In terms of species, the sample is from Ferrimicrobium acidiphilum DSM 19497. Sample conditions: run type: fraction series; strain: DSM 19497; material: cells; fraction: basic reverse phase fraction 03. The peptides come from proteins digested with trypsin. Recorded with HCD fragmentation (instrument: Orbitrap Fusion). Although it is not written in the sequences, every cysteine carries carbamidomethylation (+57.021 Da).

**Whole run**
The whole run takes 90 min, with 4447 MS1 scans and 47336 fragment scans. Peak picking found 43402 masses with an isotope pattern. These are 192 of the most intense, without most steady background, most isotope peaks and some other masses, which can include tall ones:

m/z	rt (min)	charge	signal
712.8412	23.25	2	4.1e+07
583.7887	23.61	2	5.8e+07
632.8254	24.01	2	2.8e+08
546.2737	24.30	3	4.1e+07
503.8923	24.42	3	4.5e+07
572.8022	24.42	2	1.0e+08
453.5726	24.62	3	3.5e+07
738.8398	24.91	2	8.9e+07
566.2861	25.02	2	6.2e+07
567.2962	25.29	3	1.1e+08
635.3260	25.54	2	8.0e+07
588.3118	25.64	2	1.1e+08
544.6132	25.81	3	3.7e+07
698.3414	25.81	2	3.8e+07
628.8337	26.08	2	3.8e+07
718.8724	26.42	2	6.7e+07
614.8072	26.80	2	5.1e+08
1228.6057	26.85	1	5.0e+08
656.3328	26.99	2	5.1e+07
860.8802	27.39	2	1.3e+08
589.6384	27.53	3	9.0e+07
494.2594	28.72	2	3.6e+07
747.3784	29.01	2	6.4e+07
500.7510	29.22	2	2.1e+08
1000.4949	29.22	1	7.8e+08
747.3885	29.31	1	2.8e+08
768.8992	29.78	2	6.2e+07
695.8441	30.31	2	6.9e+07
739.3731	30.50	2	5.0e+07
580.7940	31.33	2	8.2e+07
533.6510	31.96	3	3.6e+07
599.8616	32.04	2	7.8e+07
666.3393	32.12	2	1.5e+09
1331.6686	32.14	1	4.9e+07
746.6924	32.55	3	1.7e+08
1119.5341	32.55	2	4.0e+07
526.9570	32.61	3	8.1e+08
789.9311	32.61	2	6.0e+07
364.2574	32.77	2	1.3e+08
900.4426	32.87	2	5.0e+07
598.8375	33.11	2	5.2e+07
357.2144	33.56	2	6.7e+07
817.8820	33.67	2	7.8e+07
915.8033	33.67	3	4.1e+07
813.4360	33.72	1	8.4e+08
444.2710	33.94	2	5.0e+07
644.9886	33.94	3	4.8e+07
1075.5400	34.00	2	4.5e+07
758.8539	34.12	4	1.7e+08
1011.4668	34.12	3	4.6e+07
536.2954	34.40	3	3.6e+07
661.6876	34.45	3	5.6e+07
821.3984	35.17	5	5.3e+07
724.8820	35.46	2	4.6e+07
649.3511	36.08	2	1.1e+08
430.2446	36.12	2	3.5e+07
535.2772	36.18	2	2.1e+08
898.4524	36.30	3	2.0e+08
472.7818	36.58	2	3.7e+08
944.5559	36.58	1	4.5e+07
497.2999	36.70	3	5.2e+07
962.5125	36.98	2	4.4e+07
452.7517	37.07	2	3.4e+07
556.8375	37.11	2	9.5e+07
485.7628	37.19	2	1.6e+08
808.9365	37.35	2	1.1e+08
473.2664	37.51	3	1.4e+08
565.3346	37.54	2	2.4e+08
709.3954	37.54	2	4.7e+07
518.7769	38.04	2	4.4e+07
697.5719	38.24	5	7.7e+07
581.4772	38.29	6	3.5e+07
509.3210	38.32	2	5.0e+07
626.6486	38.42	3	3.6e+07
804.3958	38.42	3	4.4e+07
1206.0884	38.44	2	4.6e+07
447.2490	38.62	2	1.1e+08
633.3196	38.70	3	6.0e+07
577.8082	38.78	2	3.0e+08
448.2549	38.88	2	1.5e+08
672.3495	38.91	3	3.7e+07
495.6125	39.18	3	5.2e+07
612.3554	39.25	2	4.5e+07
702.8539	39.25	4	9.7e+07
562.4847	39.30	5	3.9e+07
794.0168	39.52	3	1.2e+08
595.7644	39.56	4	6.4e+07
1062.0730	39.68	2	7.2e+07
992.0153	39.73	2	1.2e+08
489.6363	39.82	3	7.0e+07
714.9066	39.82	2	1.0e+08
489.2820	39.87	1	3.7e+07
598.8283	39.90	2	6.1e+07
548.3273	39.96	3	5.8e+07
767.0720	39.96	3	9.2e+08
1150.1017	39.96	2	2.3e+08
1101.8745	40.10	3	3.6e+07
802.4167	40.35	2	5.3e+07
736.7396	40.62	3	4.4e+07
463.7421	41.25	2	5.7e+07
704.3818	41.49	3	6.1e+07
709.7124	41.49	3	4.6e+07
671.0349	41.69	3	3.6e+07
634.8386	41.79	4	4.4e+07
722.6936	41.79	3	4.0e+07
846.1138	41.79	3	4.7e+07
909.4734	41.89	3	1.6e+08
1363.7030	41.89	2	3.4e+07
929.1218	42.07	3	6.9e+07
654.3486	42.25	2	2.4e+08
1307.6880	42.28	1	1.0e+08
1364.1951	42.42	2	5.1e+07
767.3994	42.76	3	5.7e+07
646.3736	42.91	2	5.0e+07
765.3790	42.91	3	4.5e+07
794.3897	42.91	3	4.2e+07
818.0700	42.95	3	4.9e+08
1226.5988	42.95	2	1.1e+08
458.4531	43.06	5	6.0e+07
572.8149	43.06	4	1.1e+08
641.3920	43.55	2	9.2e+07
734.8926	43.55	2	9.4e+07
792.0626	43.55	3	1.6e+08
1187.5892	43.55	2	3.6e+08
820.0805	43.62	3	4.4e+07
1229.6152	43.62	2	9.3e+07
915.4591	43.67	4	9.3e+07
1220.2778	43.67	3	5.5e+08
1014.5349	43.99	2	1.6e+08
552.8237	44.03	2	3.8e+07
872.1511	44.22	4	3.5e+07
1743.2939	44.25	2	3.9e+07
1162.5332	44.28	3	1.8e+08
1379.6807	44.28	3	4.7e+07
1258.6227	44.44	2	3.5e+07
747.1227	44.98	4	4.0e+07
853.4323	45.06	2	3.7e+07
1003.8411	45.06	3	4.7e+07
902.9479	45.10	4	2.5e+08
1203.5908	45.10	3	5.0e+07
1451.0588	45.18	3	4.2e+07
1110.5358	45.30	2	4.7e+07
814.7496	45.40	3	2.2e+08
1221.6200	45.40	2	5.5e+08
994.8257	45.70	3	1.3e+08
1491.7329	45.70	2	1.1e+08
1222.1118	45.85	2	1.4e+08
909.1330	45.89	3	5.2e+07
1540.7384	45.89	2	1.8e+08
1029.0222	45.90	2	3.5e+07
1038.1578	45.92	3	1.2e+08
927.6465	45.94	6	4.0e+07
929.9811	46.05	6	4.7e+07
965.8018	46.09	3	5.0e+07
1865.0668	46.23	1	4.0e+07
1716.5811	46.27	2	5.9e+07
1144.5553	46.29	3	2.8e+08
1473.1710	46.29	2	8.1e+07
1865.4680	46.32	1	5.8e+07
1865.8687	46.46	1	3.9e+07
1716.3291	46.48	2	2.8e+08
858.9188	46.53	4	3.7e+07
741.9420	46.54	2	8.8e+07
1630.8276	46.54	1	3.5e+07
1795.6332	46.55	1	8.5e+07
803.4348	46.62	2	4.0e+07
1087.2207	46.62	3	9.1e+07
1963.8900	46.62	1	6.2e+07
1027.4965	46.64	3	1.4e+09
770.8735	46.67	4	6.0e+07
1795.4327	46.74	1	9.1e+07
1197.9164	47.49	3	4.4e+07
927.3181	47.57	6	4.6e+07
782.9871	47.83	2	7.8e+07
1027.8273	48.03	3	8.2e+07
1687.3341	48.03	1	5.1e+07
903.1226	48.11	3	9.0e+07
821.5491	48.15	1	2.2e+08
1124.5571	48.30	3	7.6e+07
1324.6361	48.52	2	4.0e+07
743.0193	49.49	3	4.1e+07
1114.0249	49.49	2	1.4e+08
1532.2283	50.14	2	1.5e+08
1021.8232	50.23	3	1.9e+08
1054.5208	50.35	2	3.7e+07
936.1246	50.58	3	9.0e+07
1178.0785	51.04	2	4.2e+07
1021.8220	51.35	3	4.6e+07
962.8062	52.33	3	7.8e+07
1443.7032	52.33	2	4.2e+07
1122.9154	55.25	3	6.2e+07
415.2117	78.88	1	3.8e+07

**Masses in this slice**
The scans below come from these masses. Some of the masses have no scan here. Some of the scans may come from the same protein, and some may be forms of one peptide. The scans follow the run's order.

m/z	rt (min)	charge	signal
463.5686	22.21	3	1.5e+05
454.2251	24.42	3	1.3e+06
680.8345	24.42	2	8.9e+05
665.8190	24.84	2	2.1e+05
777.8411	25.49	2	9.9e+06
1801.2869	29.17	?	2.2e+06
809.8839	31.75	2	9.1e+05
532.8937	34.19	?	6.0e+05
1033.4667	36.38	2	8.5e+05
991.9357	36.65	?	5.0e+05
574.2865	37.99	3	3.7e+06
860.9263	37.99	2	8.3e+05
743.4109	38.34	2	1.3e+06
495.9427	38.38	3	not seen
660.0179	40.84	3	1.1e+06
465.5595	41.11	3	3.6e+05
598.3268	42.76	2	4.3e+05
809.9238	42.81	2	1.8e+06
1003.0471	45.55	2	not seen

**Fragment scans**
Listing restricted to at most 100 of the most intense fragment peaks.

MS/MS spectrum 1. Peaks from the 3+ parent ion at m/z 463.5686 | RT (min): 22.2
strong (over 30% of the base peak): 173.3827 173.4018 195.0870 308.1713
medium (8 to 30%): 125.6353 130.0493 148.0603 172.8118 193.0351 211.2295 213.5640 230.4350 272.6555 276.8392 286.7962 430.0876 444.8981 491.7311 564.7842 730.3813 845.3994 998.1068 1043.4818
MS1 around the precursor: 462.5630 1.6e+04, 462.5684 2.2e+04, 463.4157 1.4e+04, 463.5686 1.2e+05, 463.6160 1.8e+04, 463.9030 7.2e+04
Best hit: GHIVHDDRPTLE (high)
Labelled peaks:
b3+	308.17
b2+	195.09
y1+	148.06
b10++	564.78
y7+	845.40
y8++	491.73
y6+	730.38
b5++	272.66
y1-H2O+	130.05

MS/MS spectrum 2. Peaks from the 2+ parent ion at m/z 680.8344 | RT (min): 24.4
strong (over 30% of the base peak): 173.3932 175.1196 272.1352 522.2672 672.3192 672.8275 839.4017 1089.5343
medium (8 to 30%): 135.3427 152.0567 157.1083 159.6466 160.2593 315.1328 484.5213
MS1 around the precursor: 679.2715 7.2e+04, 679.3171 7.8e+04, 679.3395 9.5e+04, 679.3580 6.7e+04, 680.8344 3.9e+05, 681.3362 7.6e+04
Best hit: RDPVANADFAER (fairly high)
Labelled peaks:
y10+	1089.53
b2+	272.14
y4+	522.27
b8+	839.40
parent-NH3++	672.32
y1+	175.12
y1-H2O+	157.11

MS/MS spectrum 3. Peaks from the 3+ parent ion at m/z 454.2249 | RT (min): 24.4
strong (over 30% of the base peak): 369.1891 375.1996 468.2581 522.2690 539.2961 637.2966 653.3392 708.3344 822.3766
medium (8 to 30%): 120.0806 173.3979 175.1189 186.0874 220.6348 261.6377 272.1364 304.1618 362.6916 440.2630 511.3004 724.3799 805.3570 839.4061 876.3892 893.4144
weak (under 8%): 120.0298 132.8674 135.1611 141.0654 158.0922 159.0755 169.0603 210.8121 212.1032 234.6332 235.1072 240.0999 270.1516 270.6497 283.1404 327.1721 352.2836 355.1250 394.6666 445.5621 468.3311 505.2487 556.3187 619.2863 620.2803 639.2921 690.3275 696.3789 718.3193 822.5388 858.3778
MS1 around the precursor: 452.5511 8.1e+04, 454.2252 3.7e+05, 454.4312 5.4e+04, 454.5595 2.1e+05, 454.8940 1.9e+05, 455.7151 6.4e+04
The same neutral mass as scan 2, at another charge and at about the same time. Shared peaks include that scan's b2+, b8+, y1+ and y4+.
Best hit: RDPVANADFAER (high)
Labelled peaks:
y4+	522.27
b4+	468.26
y5+	637.30
b6+	653.34
b5+	539.30
y3+	375.20
y7+	822.38
y6+	708.33
b3+	369.19
Imm-F	120.08
a4+	440.26
y1+	175.12
internal AN	186.09
b8+	839.41
b2+	272.14
a5+	511.30
y2+	304.16
y4++	261.64
y8-NH3+	876.39
y8+	893.41
b7++	362.69
y7-NH3+	805.36
b7+	724.38
y1-NH3+	158.09
y5-H2O+	619.29
a7+	696.38
y6-H2O+	690.33
b5++	270.15
b4++	234.63
b6++	327.17

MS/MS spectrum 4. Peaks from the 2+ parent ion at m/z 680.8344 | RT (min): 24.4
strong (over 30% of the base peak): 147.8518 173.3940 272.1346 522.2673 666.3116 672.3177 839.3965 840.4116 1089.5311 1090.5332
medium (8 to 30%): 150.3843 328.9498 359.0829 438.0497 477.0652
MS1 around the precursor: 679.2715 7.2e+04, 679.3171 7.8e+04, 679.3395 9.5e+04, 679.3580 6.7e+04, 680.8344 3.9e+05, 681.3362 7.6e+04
The same precursor as scan 2 and at about the same time. Shared peaks include that scan's b2+, b8+, y4+ and y10+.
Best hit: RDPVANADFAER (low)
Labelled peaks:
parent-NH3++	672.32
y10+ iso1	1090.53
y10+	1089.53
y4+	522.27
b2+	272.13
b8+	839.40

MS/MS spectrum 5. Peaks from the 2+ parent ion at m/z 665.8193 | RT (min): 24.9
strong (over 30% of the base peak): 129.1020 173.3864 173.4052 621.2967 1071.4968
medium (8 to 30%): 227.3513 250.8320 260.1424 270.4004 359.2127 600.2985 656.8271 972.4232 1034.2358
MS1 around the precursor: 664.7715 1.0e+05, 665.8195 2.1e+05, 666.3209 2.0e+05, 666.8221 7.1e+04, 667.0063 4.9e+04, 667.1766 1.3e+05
Best hit: MKVDESVVTHDA (fairly high)
Labelled peaks:
y10+	1071.50
b11++	621.30
y11++	600.30
y9+	972.42
b2+	260.14
b3+	359.21

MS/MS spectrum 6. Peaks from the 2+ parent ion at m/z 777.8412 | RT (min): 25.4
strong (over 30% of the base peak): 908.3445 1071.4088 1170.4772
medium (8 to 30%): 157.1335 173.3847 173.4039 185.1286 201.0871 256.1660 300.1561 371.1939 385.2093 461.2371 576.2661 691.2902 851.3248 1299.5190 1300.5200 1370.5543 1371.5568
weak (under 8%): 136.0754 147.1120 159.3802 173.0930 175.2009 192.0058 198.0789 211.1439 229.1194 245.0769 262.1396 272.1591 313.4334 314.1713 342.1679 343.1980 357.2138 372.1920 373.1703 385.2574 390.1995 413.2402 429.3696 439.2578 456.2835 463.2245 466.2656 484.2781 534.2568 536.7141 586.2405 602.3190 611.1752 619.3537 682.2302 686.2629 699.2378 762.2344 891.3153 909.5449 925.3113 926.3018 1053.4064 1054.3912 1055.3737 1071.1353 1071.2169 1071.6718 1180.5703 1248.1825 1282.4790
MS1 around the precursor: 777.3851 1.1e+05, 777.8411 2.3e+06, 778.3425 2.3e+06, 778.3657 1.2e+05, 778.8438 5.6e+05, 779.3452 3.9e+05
Best hit: AIAEVYGCDDAQDK (high)
Labelled peaks:
y9+	1071.41
y8+	908.34
y10+	1170.48
a2+	157.13
b2+	185.13
b4+	385.21
y12+ iso1	1371.56
y12+	1370.55
internal AE	201.09
b3+	256.17
internal AEV	300.16
y11+ iso1	1300.52
y7+	851.32
y4+	461.24
y11+	1299.52
y5+	576.27
y6+	691.29
b5+	484.28
a5+	456.28
y2+	262.14
y3-H2O+	372.19
a4+	357.21
y9-NH3+	1054.39
internal IAE	314.17
y3+	390.20
y9-H2O+	1053.41
y3-NH3+	373.17
y8-NH3+	891.32
Imm-Y	136.08
internal IAEV	413.24
b5-H2O+	466.27
internal AE-CO	173.09
internal EV	229.12
y1+	147.11

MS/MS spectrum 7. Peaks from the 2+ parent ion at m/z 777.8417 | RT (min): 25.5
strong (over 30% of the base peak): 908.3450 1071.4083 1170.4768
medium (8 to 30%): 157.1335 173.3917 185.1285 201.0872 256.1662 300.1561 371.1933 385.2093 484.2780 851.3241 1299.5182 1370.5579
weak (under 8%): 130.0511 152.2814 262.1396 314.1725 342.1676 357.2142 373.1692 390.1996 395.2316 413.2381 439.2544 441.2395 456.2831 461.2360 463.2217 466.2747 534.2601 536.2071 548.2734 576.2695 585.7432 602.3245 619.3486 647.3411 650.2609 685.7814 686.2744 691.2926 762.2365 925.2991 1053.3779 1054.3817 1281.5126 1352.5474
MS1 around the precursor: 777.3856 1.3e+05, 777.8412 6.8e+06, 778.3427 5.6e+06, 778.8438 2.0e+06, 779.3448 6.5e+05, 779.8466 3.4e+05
Same precursor as scan 6 and at about the same time. The peaks in common include that scan's y5+, y6+, y7+, y8+, y9+, y10+, y11+ and y12+.
Best hit: AIAEVYGCDDAQDK (high)
Labelled peaks:
y9+	1071.41
y8+	908.35
y10+	1170.48
y12+	1370.56
b4+	385.21
y11+	1299.52
b2+	185.13
a2+	157.13
internal AEV	300.16
b3+	256.17
b5+	484.28
y7+	851.32
internal AE	201.09
a5+	456.28
y4+	461.24
y6+	691.29
a4+	357.21
y5+	576.27
y9++	536.21
y10++	585.74
b6+	647.34
y2+	262.14
a6+	619.35
internal IAEV	413.24
y9-NH3+	1054.38
y11-H2O+	1281.51
internal AEVY	463.22
y3+	390.20
internal IAE	314.17
y12++	685.78
y11++	650.26
y12-H2O+	1352.55
y3-NH3+	373.17

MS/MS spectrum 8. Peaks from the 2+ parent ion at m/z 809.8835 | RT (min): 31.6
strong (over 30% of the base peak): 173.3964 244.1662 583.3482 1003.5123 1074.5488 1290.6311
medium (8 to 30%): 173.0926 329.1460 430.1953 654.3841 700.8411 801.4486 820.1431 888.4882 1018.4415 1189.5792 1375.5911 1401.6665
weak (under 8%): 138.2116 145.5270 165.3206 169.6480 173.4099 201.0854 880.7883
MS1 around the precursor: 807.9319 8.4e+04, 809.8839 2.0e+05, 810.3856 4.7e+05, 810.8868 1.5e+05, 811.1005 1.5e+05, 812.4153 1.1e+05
Best hit: AEQTDADSFAPLEPK (high)
Labelled peaks:
y5+	583.35
y2+	244.17
y9+	1003.51
y12+	1290.63
y10+	1074.55
y11+	1189.58
y8+	888.49
y6+	654.38
y13-H2O++	700.84
b3+	329.15
a2+	173.09
y7+	801.45
b13+	1375.59
y13-NH3+	1401.67
b4+	430.20
b2+	201.09

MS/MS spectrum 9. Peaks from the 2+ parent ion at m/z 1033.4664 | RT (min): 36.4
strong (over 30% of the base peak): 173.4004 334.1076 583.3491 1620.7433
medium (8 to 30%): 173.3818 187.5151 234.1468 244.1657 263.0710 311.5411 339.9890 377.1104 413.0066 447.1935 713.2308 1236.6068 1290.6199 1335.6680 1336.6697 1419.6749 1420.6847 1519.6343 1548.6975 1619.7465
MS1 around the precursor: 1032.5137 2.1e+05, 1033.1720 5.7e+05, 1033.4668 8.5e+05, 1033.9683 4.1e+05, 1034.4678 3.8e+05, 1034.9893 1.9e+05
Relative to scan 8, this peptide measures about 447.17 Da heavier. The peaks in common include scan 8's y2+, y5+ and y12+.
Best hit: M[Oxidation]DALAEQ[Deamidated]TDADSFAPLEPK (fairly high)
Labelled peaks:
b3+	334.11
y15+ iso1	1620.74
y5+	583.35
b2+	263.07
y12+	1290.62
y15+	1619.75
y2+	244.17
y13+ iso1	1420.68
y14+	1548.70
y13+	1419.67
b4+	447.19

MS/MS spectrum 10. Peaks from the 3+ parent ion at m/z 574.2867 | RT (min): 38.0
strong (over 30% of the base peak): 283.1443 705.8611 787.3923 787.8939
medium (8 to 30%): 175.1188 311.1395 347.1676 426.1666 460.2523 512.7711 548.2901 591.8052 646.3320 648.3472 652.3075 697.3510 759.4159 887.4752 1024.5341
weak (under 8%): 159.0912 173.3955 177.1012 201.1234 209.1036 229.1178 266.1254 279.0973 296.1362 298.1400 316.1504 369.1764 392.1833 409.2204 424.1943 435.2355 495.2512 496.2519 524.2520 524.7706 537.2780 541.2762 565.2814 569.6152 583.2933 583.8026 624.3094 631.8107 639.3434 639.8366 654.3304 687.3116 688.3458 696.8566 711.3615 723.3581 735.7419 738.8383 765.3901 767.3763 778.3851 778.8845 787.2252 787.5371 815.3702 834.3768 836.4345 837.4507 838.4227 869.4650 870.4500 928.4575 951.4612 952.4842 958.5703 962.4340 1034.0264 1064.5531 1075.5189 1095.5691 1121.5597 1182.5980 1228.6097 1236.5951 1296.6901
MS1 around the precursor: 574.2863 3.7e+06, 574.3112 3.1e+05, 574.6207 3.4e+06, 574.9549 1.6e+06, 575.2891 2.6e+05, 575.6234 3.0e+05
Best hit: FYDLSAHQLWIGDR (high)
Labelled peaks:
y12++	705.86
a2+	283.14
y13++ iso1	787.89
y13++	787.39
y7+	887.48
y11++	648.35
y5+	646.33
y10++	591.81
y6+	759.42
y8++	512.77
y3+	347.17
y4+	460.25
y8+	1024.53
b3+	426.17
y12-NH3++	697.35
b2+	311.14
y9++	548.29
y1+	175.12
y10+	1182.60
y9+	1095.57
y12-H2O++	696.86
internal LS	201.12
y13-NH3++	778.88
b9+	1075.52
y7-NH3+	870.45
internal YD	279.10
y10-NH3++	583.29
internal DLS-H2O	298.14
y13-H2O++	778.39
Imm-W	159.09
internal DL	229.12
internal DLS	316.15
y7-H2O+	869.47
y11-NH3++	639.84
y11-H2O++	639.34
internal SAHQ	424.19
internal HQ	266.13
y7-H2O++	435.24
b8+	962.43
internal SAH	296.14
internal YDL	392.18
b7+	834.38
internal AH	209.10
internal LSAH	409.22

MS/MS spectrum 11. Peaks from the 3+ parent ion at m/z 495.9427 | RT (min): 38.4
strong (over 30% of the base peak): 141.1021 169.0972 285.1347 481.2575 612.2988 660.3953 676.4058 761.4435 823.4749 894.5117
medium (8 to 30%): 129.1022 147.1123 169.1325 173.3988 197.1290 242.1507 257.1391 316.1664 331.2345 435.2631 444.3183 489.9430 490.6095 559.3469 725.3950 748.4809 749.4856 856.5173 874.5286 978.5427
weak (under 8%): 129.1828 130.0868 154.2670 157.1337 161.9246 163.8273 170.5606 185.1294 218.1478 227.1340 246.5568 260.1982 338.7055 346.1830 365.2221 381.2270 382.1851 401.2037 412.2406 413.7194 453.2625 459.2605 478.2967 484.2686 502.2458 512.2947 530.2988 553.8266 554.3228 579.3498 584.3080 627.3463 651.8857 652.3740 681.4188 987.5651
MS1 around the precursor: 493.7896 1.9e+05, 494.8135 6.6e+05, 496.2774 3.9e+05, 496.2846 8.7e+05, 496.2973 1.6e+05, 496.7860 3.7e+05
Best hit: HFPVMLTTDIALK (high)
Labelled peaks:
b5+	612.30
y7+	761.44
b4+	481.26
b2+	285.13
y6+	660.40
y5+	559.35
y8+	874.53
y1-H2O+	129.10
y4+	444.32
a2+	257.14
y3+	331.23
y1+	147.11
y8-H2O+	856.52
parent-H2O+++	489.94
y7++	381.23
y9-H2O+	987.57
a5+	584.31
b7++	413.72
internal TDIA	401.20
internal MLT	346.18
a4+	453.26
b3+	382.19
y1-NH3+	130.09
y2+	260.20

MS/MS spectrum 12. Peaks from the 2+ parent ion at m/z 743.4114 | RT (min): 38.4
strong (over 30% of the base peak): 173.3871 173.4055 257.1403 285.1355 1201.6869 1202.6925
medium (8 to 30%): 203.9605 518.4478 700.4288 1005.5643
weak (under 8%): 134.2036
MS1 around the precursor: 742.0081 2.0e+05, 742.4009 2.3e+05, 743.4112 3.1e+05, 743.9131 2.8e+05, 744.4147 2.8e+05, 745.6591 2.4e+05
Best hit: HFPVMLTTDIALK (low)
Labelled peaks:
y11+ iso1	1202.69
y11+	1201.69
b2+	285.14
a2+	257.14
y9+	1005.56

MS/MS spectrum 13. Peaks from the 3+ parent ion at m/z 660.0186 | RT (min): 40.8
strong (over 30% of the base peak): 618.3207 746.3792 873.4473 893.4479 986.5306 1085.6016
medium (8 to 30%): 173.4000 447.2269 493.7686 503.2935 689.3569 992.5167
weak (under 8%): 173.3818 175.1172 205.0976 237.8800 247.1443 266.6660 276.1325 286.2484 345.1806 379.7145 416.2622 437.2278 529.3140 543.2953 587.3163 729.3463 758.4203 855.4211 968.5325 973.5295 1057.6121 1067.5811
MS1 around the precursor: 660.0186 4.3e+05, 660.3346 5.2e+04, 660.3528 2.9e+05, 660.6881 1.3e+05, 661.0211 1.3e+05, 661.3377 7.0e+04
Best hit: KWTATAVDLVFGAN[Deamidated]SQLR (high)
Labelled peaks:
y7+	746.38
y8+	893.45
b9+	986.53
b8+	873.45
b10+	1085.60
y5+	618.32
y6+	689.36
y4+	503.29
y8++	447.23
y9+	992.52
b9++	493.77
b7+	758.42
internal FG	205.10
b8++	437.23
b10-H2O+	1067.58
internal FGA	276.13
y7-NH3+	729.35
y6++	345.18
y3+	416.26
b7++	379.71
y1+	175.12
internal VF	247.14

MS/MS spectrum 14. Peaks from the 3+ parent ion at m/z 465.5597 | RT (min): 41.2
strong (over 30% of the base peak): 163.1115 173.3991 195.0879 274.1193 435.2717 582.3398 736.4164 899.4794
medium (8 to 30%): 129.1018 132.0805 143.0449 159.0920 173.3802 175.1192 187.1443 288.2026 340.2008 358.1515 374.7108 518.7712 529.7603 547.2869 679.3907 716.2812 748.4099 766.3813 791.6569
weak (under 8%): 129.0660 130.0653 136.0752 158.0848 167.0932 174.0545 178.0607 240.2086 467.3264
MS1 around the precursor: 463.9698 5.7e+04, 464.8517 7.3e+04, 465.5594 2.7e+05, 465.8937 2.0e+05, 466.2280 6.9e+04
Best hit: DWGHYGPFFIR (high)
Labelled peaks:
y7+	899.48
y6+	736.42
y3+	435.27
y4+	582.34
internal GH	195.09
a2+	274.12
y9++	547.29
b6+	716.28
y5+	679.39
internal GHY	358.15
y2+	288.20
y5++	340.20
y8++	518.77
y1+	175.12
Imm-W	159.09
Imm-Y	136.08
internal GH-CO	167.09

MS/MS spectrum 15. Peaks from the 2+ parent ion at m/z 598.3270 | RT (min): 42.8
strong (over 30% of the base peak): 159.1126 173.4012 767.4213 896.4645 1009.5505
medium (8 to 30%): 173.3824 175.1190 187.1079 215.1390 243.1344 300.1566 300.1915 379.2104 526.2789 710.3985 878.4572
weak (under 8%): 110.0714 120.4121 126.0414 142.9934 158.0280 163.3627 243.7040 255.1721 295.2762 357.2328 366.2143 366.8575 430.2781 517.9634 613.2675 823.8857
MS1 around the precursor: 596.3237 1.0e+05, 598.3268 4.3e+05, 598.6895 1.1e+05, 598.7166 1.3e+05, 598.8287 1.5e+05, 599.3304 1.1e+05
Best hit: SVLEGIAFGFR (high)
Labelled peaks:
y7+	767.42
y8+	896.46
y9+	1009.55
a2+	159.11
b2+	187.11
y4+	526.28
internal LE	243.13
b3+	300.19
y6+	710.40
internal LEG	300.16
internal LE-CO	215.14
y8-H2O+	878.46
y3+	379.21
y1+	175.12

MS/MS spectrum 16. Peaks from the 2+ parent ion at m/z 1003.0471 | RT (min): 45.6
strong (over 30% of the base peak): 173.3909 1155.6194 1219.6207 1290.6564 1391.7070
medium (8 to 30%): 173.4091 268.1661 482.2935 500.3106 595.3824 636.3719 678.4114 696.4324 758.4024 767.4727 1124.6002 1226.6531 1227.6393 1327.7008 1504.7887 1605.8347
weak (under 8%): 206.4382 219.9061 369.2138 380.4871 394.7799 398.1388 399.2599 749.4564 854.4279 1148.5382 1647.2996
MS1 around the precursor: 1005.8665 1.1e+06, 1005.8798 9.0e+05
Best hit: ATLLTLTAPEM[Oxidation]TVLLGGMR picked at isotope +1 (low); else ATLLTLTAPEMTVLLGGM[Oxidation]R picked at isotope +1 (low)
The site of the modification is ambiguous.
Labelled peaks, taking the likeliest candidate:
y11+	1219.62
y11-CH4SO+	1155.62
y13+	1391.71
y12+	1290.66
y14+	1504.79
y12-CH4SO+	1226.65
y13-CH4SO+	1327.70
b7-H2O+	696.43
b3-H2O+	268.17
b5-H2O+	482.29
b8-H2O+	767.47
y15+	1605.83
b5+	500.31
b6-H2O+	595.38
b4+	399.26

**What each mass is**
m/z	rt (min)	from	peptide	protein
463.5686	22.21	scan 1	GHIVHDDRPTLE	aroH1
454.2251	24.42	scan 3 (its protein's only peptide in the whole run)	RDPVANADFAER	ala (rests on one peptide)
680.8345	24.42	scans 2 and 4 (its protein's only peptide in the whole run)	RDPVANADFAER	ala (rests on one peptide)
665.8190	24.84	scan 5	MKVDESVVTHDA	mhqR
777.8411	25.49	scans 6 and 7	AIAEVYGCDDAQDK	katG
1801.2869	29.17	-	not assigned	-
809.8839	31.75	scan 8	AEQTDADSFAPLEPK	katG
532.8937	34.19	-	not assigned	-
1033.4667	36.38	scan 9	M[Oxidation]DALAEQ[Deamidated]TDADSFAPLEPK	katG
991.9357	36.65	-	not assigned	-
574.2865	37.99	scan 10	FYDLSAHQLWIGDR	aroH1
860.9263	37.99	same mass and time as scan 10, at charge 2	FYDLSAHQLWIGDR	aroH1
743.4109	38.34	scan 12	HFPVMLTTDIALK (uncertain)	katG, if the peptide is right
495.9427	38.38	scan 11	HFPVMLTTDIALK	katG
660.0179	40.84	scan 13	KWTATAVDLVFGAN[Deamidated]SQLR	katG
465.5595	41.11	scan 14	DWGHYGPFFIR	katG
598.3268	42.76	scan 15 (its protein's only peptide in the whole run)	SVLEGIAFGFR	xylB (rests on one peptide)
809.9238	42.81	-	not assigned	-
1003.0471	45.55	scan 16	ATLLTLTAPEM[Oxidation]TVLLGGMR picked at isotope +1 (site uncertain)	katG

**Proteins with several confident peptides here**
- Scans 1 and 10: 2 peptides of Phospho-2-dehydro-3-deoxyheptonate aldolase (aroH1, A0A0D8FY20). These scans cover residues 134-145 and 256-269 of its 447 residues.
- Scans 6, 7, 8, 9, 11, 13, 14 and 16: 7 peptides of Catalase-peroxidase (katG, A0A0D8FQQ1). These scans cover residues 83-93, 366-378, 564-582, 606-624 and 681-712 of its 733 residues. Scan 12 may belong here too.